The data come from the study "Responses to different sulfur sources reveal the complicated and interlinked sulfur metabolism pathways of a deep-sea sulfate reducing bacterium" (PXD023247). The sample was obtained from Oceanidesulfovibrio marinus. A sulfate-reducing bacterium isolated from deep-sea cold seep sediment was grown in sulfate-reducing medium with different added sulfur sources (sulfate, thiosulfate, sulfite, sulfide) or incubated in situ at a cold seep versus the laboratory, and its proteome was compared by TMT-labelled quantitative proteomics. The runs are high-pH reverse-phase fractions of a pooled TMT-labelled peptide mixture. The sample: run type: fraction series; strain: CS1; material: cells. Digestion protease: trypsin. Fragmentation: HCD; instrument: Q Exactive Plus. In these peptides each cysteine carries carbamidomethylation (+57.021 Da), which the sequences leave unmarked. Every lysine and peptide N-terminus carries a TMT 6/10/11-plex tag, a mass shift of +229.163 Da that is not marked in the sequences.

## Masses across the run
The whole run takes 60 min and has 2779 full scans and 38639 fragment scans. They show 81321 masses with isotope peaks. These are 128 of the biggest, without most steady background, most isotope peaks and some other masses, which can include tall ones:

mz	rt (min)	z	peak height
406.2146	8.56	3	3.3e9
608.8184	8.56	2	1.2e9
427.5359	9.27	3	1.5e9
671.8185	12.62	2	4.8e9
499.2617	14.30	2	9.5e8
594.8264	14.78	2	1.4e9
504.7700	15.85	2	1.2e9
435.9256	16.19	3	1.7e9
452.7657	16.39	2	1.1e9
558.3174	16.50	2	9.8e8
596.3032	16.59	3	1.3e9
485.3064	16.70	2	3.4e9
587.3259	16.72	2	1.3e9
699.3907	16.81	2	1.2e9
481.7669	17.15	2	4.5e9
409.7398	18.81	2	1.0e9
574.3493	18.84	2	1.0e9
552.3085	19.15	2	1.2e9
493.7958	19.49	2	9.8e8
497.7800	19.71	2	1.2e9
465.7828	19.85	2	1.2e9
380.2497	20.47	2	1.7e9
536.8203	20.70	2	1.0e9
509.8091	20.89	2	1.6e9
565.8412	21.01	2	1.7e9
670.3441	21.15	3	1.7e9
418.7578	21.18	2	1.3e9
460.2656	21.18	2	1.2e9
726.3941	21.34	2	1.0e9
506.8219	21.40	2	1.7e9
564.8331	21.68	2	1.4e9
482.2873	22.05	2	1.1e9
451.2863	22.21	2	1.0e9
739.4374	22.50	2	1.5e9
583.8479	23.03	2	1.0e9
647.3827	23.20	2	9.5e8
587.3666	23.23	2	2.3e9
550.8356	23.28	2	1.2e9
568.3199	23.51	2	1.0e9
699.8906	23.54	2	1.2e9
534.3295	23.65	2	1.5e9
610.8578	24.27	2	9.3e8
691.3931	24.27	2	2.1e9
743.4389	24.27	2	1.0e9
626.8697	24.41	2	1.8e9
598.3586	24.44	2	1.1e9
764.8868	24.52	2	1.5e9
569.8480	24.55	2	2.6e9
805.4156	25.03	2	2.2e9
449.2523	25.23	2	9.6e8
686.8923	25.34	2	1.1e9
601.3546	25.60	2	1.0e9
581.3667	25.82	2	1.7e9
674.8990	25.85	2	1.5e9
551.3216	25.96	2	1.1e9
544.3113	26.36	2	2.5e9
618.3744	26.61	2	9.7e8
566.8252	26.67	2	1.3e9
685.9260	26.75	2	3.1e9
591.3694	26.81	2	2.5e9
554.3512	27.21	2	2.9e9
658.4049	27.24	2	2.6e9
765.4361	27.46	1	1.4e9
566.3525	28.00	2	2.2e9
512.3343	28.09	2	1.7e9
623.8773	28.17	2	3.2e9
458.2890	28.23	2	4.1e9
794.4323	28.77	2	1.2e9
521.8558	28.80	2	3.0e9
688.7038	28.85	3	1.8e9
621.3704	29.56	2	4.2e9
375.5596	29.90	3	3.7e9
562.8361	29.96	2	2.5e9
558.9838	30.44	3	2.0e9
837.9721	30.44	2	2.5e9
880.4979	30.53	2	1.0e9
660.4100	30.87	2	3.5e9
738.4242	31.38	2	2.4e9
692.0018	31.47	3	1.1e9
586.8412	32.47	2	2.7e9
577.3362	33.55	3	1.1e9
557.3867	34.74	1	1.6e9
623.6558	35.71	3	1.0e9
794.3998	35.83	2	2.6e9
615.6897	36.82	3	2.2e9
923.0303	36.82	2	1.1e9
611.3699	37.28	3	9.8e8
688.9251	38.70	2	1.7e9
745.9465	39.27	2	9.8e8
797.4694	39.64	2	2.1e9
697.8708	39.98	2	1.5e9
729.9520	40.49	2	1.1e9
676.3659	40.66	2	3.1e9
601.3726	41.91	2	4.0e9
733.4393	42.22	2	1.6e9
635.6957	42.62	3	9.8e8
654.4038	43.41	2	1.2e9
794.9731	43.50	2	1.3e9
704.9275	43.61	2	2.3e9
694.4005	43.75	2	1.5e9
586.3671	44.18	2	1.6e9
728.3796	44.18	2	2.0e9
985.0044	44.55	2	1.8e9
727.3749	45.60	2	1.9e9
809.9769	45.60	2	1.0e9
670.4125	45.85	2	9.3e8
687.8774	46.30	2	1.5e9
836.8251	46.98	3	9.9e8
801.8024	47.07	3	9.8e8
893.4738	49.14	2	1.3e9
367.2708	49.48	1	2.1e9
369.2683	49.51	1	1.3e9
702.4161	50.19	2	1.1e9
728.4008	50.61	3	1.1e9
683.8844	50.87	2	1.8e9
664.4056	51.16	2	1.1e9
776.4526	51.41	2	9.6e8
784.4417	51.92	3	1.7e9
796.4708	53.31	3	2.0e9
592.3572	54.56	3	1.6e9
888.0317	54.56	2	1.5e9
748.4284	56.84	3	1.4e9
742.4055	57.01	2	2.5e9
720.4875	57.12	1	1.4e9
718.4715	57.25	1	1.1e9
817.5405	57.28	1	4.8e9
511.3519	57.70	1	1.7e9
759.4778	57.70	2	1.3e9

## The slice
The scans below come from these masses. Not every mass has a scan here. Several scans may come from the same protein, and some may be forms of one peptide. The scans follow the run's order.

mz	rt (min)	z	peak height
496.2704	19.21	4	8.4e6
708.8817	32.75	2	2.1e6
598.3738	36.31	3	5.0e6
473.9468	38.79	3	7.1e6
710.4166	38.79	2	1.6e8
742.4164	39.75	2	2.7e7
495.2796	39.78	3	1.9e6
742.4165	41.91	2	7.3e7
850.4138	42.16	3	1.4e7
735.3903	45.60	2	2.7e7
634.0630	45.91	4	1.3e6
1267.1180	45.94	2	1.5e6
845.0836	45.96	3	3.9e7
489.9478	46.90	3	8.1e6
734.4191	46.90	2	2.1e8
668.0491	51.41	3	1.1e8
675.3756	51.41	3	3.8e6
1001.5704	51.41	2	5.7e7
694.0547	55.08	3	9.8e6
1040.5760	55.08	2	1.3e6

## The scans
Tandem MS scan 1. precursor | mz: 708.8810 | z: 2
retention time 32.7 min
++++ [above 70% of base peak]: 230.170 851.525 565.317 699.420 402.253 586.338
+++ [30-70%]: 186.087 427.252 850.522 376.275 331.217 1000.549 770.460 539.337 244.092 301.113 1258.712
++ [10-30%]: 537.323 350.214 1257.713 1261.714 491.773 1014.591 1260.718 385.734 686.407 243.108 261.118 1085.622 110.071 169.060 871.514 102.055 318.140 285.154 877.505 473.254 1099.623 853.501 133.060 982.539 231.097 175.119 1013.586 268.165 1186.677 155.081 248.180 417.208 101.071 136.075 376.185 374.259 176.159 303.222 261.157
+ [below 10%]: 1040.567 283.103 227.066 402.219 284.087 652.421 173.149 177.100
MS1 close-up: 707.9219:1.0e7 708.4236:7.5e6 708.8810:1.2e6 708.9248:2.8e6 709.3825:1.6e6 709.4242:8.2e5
Best candidate: GDAIIATEVGQN (0.99)
Peak labels:
- cleaved tag, 230.170
- b5, 699.420
- b4, 586.338
- b8, 1000.549
- b6, 770.460
- y2-NH3, 244.092
- y3-NH3, 301.113
- y2-H2O, 243.108
- y2, 261.118
- b7, 871.514
- immonium E, 102.055
- y3, 318.140
- internal VGQ, 285.154
- b3, 473.254
- b9, 1099.623
- b7-H2O, 853.501
- y1, 133.060
- b8-H2O, 982.539
- y4, 417.208
- immonium Q, 101.071
- b2, 402.219

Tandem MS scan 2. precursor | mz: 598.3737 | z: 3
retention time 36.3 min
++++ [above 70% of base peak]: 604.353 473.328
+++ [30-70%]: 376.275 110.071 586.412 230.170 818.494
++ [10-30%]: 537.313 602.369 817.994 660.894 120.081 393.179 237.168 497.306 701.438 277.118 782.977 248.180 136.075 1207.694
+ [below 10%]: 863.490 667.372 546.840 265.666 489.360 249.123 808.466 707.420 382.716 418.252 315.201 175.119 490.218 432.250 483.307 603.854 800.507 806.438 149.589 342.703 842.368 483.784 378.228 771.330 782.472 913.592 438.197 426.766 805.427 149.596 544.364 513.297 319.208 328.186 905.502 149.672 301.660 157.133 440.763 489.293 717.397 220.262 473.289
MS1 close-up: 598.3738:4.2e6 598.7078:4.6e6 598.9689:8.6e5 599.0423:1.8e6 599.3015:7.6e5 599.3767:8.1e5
Best candidate: SGRPGPVLVDLPK (0.99)
Peak labels:
- b10^2, 604.353
- y2, 473.328
- y1, 376.275
- y3, 586.412
- cleaved tag, 230.170
- b11^2, 660.894
- y2^2, 237.168
- b8^2, 497.306
- y4, 701.438
- b10, 1207.694
- b7-NH3, 863.490
- b5-NH3, 667.372
- b9^2, 546.840
- b3^2, 265.666
- b6-NH3^2, 382.716
- b7-NH3^2, 432.250
- y5, 800.507
- b5^2, 342.703
- y6, 913.592
- b3-NH3, 513.297
- internal LVD, 328.186
- b7^2, 440.763

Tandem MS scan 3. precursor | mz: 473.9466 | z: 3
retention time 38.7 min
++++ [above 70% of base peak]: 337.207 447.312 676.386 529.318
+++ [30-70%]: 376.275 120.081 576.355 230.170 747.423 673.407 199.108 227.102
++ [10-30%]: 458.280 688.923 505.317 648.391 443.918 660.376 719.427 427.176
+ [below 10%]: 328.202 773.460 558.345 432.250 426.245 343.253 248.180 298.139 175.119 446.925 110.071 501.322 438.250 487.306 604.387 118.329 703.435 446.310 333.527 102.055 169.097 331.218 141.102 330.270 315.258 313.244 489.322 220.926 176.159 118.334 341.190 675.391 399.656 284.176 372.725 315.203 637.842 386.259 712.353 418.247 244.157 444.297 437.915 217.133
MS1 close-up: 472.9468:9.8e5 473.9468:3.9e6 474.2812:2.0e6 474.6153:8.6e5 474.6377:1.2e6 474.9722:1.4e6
Best candidate: LDAFAPEAK (0.99)
Peak labels:
- y4^2, 337.207
- y2, 447.312
- b4, 676.386
- b3, 529.318
- y1, 376.275
- immonium F, 120.081
- y3, 576.355
- cleaved tag, 230.170
- b5, 747.423
- y4, 673.407
- internal PE-CO, 199.108
- internal PE, 227.102
- b2, 458.280
- a4, 648.391
- a5, 719.427
- y4-H2O^2, 328.202
- y3-H2O, 558.345
- b1, 343.253
- internal APE, 298.139
- a3, 501.322
- immonium E, 102.055
- internal AP, 169.097
- internal AP-CO, 141.102
- a1, 315.258
- y5^2, 372.725

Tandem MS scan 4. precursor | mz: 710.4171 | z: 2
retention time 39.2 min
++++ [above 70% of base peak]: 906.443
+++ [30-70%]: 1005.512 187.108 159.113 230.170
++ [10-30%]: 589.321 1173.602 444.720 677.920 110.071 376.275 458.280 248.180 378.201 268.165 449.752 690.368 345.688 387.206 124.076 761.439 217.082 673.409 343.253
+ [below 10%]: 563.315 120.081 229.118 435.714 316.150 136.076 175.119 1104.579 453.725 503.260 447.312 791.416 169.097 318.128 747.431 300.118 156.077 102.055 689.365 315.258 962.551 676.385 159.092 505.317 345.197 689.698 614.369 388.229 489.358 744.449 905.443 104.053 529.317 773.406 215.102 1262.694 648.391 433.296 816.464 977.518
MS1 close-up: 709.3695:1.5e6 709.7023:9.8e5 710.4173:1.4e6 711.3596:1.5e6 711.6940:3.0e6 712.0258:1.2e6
Same neutral mass as scan 3, in a different charge state and at about the same time. Shared peaks include scan 3's b1, b2, b3, b4, y1, y2 and y4.
Best candidate: LDAFAPEAK (0.90)
Peak labels:
- cleaved tag, 230.170
- y1, 376.275
- b2, 458.280
- y4, 673.409
- b1, 343.253
- immonium F, 120.081
- y2, 447.312
- immonium E, 102.055
- a1, 315.258
- y7, 962.551
- b4, 676.385
- y5, 744.449
- b3, 529.317
- a4, 648.391

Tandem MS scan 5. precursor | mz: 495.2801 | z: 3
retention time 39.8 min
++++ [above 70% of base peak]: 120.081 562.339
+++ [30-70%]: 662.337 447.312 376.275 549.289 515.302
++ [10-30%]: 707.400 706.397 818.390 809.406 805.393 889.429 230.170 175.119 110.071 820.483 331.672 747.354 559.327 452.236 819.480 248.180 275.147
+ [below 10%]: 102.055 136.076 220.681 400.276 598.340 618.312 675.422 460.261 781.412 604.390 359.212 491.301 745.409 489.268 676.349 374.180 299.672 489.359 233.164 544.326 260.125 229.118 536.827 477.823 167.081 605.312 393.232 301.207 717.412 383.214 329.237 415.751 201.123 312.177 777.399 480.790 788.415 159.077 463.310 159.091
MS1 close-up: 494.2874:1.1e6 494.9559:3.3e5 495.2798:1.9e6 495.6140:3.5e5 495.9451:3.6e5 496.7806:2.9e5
Best candidate: AVDM(+15.99)FLDAK (0.99)
Peak labels:
- immonium F, 120.081
- y3, 562.339
- b4, 662.337
- y2, 447.312
- y1, 376.275
- b3, 515.302
- b5, 809.406
- cleaved tag, 230.170
- b2, 400.276
- b4-CH4SO, 598.340
- y4, 675.422
- a5, 781.412
- b5-CH4SO, 745.409
- y3-H2O, 544.326
- internal LD, 229.118
- b1, 301.207
- internal LD-CO, 201.123

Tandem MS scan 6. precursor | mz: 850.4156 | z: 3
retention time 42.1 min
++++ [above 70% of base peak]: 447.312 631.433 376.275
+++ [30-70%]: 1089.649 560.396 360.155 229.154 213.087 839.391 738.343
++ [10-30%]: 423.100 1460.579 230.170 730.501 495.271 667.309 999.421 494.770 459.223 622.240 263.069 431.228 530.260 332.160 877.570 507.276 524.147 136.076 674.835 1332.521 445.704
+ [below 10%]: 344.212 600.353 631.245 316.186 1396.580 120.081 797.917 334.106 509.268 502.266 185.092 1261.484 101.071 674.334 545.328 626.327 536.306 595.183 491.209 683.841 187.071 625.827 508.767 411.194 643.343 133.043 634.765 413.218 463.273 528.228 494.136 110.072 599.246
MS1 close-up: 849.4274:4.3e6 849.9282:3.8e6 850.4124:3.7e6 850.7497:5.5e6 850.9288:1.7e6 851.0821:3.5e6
Best candidate: NYCATCM(+15.99)DAQPDFVALAK (0.99)
Peak labels:
- y2, 447.312
- y4, 631.433
- y1, 376.275
- y8, 1089.649
- y3, 560.396
- internal PDF, 360.155
- internal PD, 213.087
- b5, 839.391
- b4, 738.343
- internal CM(+15.99)D, 423.100
- b10, 1460.579
- cleaved tag, 230.170
- y5, 730.501
- b3, 667.309
- b6, 999.421
- internal PDFV, 459.223
- internal M(+15.99)D, 263.069
- internal PDFVA, 530.260
- y6, 877.570
- b2, 507.276
- internal TCM(+15.99)D, 524.147
- immonium Y, 136.076
- b9, 1332.521
- b1, 344.212
- y9-H2O^2, 600.353
- b10-CH4SO, 1396.580
- immonium F, 120.081
- internal M(+15.99)DA, 334.106
- internal PD-CO, 185.092
- b8, 1261.484
- immonium Q, 101.071
- y8^2, 545.328
- internal DA, 187.071
- internal PDFVAL, 643.343
- immonium C(cam), 133.043
- internal CM(+15.99)DA, 494.136

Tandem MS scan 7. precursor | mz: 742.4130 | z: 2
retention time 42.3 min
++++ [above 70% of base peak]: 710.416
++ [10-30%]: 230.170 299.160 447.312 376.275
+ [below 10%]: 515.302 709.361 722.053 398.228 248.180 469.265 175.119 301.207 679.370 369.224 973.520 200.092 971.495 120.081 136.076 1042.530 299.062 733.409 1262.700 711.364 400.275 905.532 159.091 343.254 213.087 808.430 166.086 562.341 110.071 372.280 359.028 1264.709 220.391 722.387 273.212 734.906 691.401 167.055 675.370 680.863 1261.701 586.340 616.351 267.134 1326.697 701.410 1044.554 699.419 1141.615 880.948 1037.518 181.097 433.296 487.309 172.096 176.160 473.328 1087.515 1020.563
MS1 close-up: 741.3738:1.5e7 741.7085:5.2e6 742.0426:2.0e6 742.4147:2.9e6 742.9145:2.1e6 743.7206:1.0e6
Same neutral mass as scan 5, at another charge, but 2 min later. The peaks in common include scan 5's b1, b2, b3, y1, y2 and y3.
Best candidate: AVDM(+15.99)FLDAK (0.99)
Peak labels:
- prec-CH4SO^2, 710.416
- cleaved tag, 230.170
- y2, 447.312
- y1, 376.275
- b3, 515.302
- b1, 301.207
- b7-CH4SO, 973.520
- immonium F, 120.081
- prec-H2O^2, 733.409
- b2, 400.275
- y6-CH4SO, 905.532
- y3, 562.341
- a2, 372.280
- a1, 273.212
- b8-CH4SO, 1044.554
- b7, 1037.518
- a3, 487.309

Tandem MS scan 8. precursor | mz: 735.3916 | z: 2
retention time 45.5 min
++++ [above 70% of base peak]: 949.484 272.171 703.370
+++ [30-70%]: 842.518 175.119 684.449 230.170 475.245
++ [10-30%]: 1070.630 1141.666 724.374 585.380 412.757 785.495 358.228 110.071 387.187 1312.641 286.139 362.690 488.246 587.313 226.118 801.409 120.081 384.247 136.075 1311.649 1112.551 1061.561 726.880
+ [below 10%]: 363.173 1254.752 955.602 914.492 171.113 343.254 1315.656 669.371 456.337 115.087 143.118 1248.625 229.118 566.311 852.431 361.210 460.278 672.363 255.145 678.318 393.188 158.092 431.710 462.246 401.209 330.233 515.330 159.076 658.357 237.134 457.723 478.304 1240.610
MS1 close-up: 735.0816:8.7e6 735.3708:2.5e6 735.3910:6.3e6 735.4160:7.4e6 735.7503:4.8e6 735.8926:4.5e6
Best candidate: QWQELFYAR (0.99)
Peak labels:
- y1, 175.119
- cleaved tag, 230.170
- b1, 358.228
- b4, 801.409
- immonium F, 120.081
- immonium Y, 136.075
- y8, 1112.551
- b6, 1061.561
- prec-NH3^2, 726.880
- b5, 914.492
- y5, 669.371
- b3, 672.363
- y1-NH3, 158.092
- a1, 330.233
Likely interfering peptide: LLEVTGIDAIPQHVSEPR (3+, m/z 735.08): y2 272.171, b2 456.337, y4 488.246, b3 585.380, y5 587.313, b4 684.449, y6 724.374, b5 785.495, b6 842.518, y7 852.431, y8 949.484, b7 955.602, b8 1070.630, b9 1141.666, y11 1248.625, b10 1254.752

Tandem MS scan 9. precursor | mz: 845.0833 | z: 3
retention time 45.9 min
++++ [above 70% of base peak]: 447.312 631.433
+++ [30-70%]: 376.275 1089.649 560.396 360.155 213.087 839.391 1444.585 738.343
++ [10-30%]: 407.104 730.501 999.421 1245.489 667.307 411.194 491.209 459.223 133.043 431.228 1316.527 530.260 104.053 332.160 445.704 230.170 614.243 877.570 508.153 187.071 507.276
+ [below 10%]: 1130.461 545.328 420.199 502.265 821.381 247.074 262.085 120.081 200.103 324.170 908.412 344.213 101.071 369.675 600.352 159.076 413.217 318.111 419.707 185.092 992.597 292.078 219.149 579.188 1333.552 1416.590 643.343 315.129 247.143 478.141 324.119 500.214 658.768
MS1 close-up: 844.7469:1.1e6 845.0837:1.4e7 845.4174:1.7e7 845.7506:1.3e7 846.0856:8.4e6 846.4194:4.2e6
Against scan 6, this peptide measures about 16.00 Da lighter. The peaks in common include that scan's y1, y2, y3, y4, y5, y6, y8 and y8^2. Shifted by that mass: that scan's b8 to 1245.489, b9 to 1316.527, b10 to 1444.585.
Best candidate: NYCATCMDAQPDFVALAK (0.99)
Peak labels:
- y2, 447.312
- y4, 631.433
- y1, 376.275
- y8, 1089.649
- y3, 560.396
- internal PDF, 360.155
- internal PD, 213.087
- b5, 839.391
- b10, 1444.585
- b4, 738.343
- internal CMD, 407.104
- y5, 730.501
- b6, 999.421
- b8, 1245.489
- b3, 667.307
- internal PDFV, 459.223
- immonium C(cam), 133.043
- b9, 1316.527
- internal PDFVA, 530.260
- immonium M, 104.053
- cleaved tag, 230.170
- y6, 877.570
- internal TCMD, 508.153
- internal DA, 187.071
- b2, 507.276
- b7, 1130.461
- y8^2, 545.328
- b5-H2O, 821.381
- internal MD, 247.074
- internal TC, 262.085
- immonium F, 120.081
- internal AQ, 200.103
- b1, 344.213
- immonium Q, 101.071
- y9-H2O^2, 600.352
- internal DA-CO, 159.076
- internal MDA, 318.111
- internal PD-CO, 185.092
- y7, 992.597
- internal CM, 292.078
- internal FV-CO, 219.149
- a10, 1416.590
- internal PDFVAL, 643.343
- internal DAQ, 315.129
- internal FV, 247.143
- internal CMDA, 478.141

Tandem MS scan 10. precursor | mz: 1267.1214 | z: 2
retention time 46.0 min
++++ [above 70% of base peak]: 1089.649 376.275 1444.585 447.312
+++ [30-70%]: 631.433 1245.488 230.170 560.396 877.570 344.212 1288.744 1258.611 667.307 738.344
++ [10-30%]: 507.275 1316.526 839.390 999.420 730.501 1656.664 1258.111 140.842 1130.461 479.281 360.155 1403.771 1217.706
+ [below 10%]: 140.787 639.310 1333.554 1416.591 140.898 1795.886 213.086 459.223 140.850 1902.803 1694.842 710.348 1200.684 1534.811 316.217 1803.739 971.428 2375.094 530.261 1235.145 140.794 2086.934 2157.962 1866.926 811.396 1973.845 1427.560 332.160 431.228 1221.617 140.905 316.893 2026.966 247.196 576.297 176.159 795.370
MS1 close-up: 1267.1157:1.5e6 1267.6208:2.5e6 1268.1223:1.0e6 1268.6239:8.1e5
The same neutral mass as scan 9, in a different charge state and at about the same time. Shared peaks include that scan's b10, y1, y2, y3, y4, y5, y6 and y8.
Best candidate: NYCATCMDAQPDFVALAK (0.99)
Peak labels:
- y8, 1089.649
- y1, 376.275
- b10, 1444.585
- y2, 447.312
- y4, 631.433
- b8, 1245.488
- cleaved tag, 230.170
- y3, 560.396
- y6, 877.570
- b1, 344.212
- y10, 1288.744
- prec-NH3^2, 1258.611
- b3, 667.307
- b4, 738.344
- b2, 507.275
- b9, 1316.526
- b5, 839.390
- b6, 999.420
- y5, 730.501
- b12, 1656.664
- prec-H2O^2, 1258.111
- b7, 1130.461
- a2, 479.281
- internal PDF, 360.155
- y11, 1403.771
- y9, 1217.706
- a3, 639.310
- a10, 1416.591
- y14, 1795.886
- internal PD, 213.086
- internal PDFV, 459.223
- b14, 1902.803
- y13, 1694.842
- a4, 710.348
- y9-NH3, 1200.684
- y12, 1534.811
- a1, 316.217
- b13, 1803.739
- a6, 971.428
- internal PDFVA, 530.261
- b16, 2086.934
- b17, 2157.962
- y15, 1866.926
- a5, 811.396
- b15, 1973.845
- b10-NH3, 1427.560
- y16, 2026.966

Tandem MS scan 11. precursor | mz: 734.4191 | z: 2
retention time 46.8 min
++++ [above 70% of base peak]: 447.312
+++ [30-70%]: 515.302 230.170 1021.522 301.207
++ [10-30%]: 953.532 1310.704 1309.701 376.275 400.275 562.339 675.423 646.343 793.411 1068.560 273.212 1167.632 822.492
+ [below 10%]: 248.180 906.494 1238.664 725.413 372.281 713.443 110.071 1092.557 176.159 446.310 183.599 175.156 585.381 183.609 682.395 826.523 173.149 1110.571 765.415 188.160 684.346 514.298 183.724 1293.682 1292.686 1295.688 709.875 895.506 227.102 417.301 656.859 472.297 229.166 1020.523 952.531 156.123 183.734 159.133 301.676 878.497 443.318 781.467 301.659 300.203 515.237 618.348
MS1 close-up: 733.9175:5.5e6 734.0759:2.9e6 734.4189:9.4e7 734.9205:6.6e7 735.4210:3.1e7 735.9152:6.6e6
Relative to scan 7, this peptide measures about 15.99 Da lighter. Recurring here: that scan's b1, b2, b3, y1, y2 and y3. Shifted by that mass: that scan's b7 to 1021.522.
Best candidate: AVDMFLDAK (0.99)
Peak labels:
- y2, 447.312
- b3, 515.302
- cleaved tag, 230.170
- b7, 1021.522
- b1, 301.207
- y6, 953.532
- y1, 376.275
- b2, 400.275
- y3, 562.339
- y4, 675.423
- b4, 646.343
- b5, 793.411
- y7, 1068.560
- a1, 273.212
- y8, 1167.632
- y5, 822.492
- b6, 906.494
- prec-H2O^2, 725.413
- a2, 372.281
- b8, 1092.557
- a5, 765.415
- a6, 878.497
- a4, 618.348

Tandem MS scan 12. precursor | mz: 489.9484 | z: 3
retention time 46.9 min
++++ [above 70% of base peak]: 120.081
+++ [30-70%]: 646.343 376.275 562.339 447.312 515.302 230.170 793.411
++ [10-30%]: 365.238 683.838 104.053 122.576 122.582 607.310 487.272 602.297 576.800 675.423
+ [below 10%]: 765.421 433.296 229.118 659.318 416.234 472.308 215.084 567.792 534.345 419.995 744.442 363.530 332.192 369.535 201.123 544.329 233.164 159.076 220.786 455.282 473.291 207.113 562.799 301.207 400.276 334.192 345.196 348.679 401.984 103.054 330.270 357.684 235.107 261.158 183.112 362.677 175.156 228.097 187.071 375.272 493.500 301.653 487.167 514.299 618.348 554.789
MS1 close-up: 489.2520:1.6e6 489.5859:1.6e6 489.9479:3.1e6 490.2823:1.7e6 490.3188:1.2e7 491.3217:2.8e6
Same neutral mass as scan 11, at another charge and at about the same time. Shared peaks include scan 11's b2, b3, b4, b5, y1, y2, y3 and y4.
Best candidate: AVDMFLDAK (0.99)
Peak labels:
- immonium F, 120.081
- b4, 646.343
- y1, 376.275
- y3, 562.339
- y2, 447.312
- b3, 515.302
- cleaved tag, 230.170
- b5, 793.411
- immonium M, 104.053
- y4, 675.423
- a5, 765.421
- internal LD, 229.118
- internal LD-CO, 201.123
- y3-H2O, 544.329
- internal FL-CO, 233.164
- internal DA-CO, 159.076
- b1, 301.207
- b2, 400.276
- internal FL, 261.158
- internal DA, 187.071
- a4, 618.348

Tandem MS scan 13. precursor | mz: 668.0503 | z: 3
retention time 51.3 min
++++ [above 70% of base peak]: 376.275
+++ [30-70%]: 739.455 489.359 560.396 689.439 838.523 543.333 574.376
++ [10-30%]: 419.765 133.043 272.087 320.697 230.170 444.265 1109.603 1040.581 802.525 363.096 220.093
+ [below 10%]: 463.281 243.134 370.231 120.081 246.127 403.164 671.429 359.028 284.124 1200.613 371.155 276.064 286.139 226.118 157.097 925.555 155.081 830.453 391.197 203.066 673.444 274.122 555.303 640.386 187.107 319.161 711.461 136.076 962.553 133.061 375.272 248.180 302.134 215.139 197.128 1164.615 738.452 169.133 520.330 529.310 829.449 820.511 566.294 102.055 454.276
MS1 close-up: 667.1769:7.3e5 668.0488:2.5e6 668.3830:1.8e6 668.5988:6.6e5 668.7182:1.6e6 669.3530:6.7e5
Best candidate: VDVPVVSDCLEALK (0.99)
Peak labels:
- y1, 376.275
- b5, 739.455
- y2, 489.359
- y3, 560.396
- y4, 689.439
- b6, 838.523
- b3, 543.333
- immonium C(cam), 133.043
- cleaved tag, 230.170
- b2, 444.265
- b8, 1040.581
- y5, 802.525
- internal SDC, 363.096
- internal LE, 243.134
- internal CL-CO, 246.127
- internal CLE, 403.164
- y4-H2O, 671.429
- internal VSD-H2O, 284.124
- b9, 1200.613
- internal DC, 276.064
- b7, 925.555
- internal SD, 203.066
- internal CL, 274.122
- b4, 640.386
- internal VS, 187.107
- a5, 711.461
- y6, 962.553
- internal VSD, 302.134
- internal LE-CO, 215.139
- internal VP, 197.128
- y8, 1164.615
- internal VP-CO, 169.133
- b6-H2O, 820.511
- immonium E, 102.055

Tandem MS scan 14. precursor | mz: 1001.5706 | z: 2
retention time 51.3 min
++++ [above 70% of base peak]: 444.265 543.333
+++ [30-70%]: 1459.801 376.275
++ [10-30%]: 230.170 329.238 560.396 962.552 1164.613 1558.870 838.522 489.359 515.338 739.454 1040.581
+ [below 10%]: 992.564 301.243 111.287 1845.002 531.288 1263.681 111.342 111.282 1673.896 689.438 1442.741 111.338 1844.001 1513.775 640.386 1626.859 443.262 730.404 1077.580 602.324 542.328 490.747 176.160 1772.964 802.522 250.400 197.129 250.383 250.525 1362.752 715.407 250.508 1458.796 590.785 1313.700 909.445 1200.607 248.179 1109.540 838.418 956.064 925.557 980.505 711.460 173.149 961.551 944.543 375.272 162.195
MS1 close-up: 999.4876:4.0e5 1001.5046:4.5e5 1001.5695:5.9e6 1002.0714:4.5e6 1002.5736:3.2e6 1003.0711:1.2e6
The same neutral mass as scan 13, in a different charge state and at about the same time. Recurring here: scan 13's b9, y1, y2, y3, y4, y5, y6 and y8.
Best candidate: VDVPVVSDCLEALK (0.99)
Peak labels:
- b2, 444.265
- b3, 543.333
- y11, 1459.801
- y1, 376.275
- cleaved tag, 230.170
- b1, 329.238
- y3, 560.396
- y6, 962.552
- y8, 1164.613
- y12, 1558.870
- b6, 838.522
- y2, 489.359
- a3, 515.338
- b5, 739.454
- b8, 1040.581
- prec-H2O^2, 992.564
- a1, 301.243
- y9, 1263.681
- y13, 1673.896
- y4, 689.438
- b11, 1442.741
- b12, 1513.775
- b4, 640.386
- b13, 1626.859
- y11^2, 730.404
- y7, 1077.580
- y5, 802.522
- internal VP, 197.129
- y10, 1362.752
- b10, 1313.700
- b9, 1200.607
- b7, 925.557
- a5, 711.460
- y6-H2O, 944.543

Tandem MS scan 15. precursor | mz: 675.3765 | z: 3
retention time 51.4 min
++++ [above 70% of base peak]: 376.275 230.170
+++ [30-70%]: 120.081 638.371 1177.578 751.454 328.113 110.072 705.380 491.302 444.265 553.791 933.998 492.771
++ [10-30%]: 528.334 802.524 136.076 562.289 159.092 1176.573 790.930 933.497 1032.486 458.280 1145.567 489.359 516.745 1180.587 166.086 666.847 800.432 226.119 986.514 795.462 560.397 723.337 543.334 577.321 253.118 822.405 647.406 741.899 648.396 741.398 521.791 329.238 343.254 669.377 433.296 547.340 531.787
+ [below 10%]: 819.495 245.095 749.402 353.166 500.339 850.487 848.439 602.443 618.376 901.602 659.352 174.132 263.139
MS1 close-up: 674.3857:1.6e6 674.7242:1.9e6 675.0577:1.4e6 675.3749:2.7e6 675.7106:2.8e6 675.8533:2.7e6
Compared with scan 13, the neutral mass is about 21.98 Da heavier. The peaks in common include that scan's b2, b3, y1, y2, y3 and y5.
Best candidate: VDVPVVSDCLEALK, carrying a sodium ion in place of a proton (+21.982 Da) at an undetermined site (0.90)
Peak labels:
- y1, 376.275
- cleaved tag, 230.170
- b2, 444.265
- y5, 802.524
- y12^2, 790.930
- y2, 489.359
- y3, 560.397
- b3, 543.334
- y11^2 isotope, 741.899
- y11^2, 741.398
- b1, 329.238
- prec-H2O^3, 669.377
- y13^2, 848.439

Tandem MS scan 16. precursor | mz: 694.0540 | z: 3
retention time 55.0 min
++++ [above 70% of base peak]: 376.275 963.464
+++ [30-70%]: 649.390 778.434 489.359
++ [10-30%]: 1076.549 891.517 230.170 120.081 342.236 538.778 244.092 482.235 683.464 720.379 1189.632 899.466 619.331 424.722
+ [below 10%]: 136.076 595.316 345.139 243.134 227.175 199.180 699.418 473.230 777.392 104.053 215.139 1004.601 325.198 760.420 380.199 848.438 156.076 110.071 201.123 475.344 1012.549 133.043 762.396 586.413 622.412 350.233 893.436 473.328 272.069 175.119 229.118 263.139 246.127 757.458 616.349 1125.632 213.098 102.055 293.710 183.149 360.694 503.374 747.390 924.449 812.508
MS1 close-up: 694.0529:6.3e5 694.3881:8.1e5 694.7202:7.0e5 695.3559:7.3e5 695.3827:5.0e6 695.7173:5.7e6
Best candidate: M(+15.99)ELTGADILLECLK (0.99)
Peak labels:
- y1, 376.275
- b7, 963.464
- y3, 649.390
- y4, 778.434
- y2, 489.359
- b8, 1076.549
- y5, 891.517
- cleaved tag, 230.170
- internal GAD, 244.092
- b4, 720.379
- b9, 1189.632
- b7-CH4SO, 899.466
- b3, 619.331
- internal TGAD, 345.139
- internal EL, 243.134
- internal IL, 227.175
- internal IL-CO, 199.180
- immonium M, 104.053
- internal LT, 215.139
- y6, 1004.601
- y3^2, 325.198
- y4-H2O, 760.420
- b6, 848.438
- internal DI-CO, 201.123
- b8-CH4SO, 1012.549
- immonium C(cam), 133.043
- internal DI, 229.118
- b9-CH4SO, 1125.632
- immonium E, 102.055

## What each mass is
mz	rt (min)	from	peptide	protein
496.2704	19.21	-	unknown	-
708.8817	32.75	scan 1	GDAIIATEVGQN	ilvB
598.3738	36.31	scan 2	SGRPGPVLVDLPK	ilvB
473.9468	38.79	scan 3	LDAFAPEAK	ilvB
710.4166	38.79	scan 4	LDAFAPEAK	ilvB
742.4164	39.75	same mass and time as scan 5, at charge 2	AVDM(+15.99)FLDAK	ilvB
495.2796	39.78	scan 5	AVDM(+15.99)FLDAK	ilvB
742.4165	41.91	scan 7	AVDM(+15.99)FLDAK	ilvB
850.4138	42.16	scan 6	NYCATCM(+15.99)DAQPDFVALAK	ilvB
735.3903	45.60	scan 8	QWQELFYAR	ilvB
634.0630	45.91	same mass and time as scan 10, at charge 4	NYCATCMDAQPDFVALAK	ilvB
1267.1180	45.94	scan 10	NYCATCMDAQPDFVALAK	ilvB
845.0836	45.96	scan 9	NYCATCMDAQPDFVALAK	ilvB
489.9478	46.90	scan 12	AVDMFLDAK	ilvB
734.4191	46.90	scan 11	AVDMFLDAK	ilvB
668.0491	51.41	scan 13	VDVPVVSDCLEALK	ilvB
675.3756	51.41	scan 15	VDVPVVSDCLEALK plus a sodium ion in place of a proton (+21.982 Da), site not determined	ilvB
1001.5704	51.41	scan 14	VDVPVVSDCLEALK	ilvB
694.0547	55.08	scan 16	M(+15.99)ELTGADILLECLK	ilvB
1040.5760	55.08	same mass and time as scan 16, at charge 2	M(+15.99)ELTGADILLECLK	ilvB

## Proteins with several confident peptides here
- Scans 1, 2, 3, 4, 5, 6, 7, 8, 9, 10, 11, 12, 13, 14, 15 and 16: 8 peptides of Acetolactate synthase (ilvB, A0A6P1ZJL3). These scans cover residues 1-14, 149-161, 195-203, 287-295, 312-325, 392-403 and 488-514 of its 571 residues.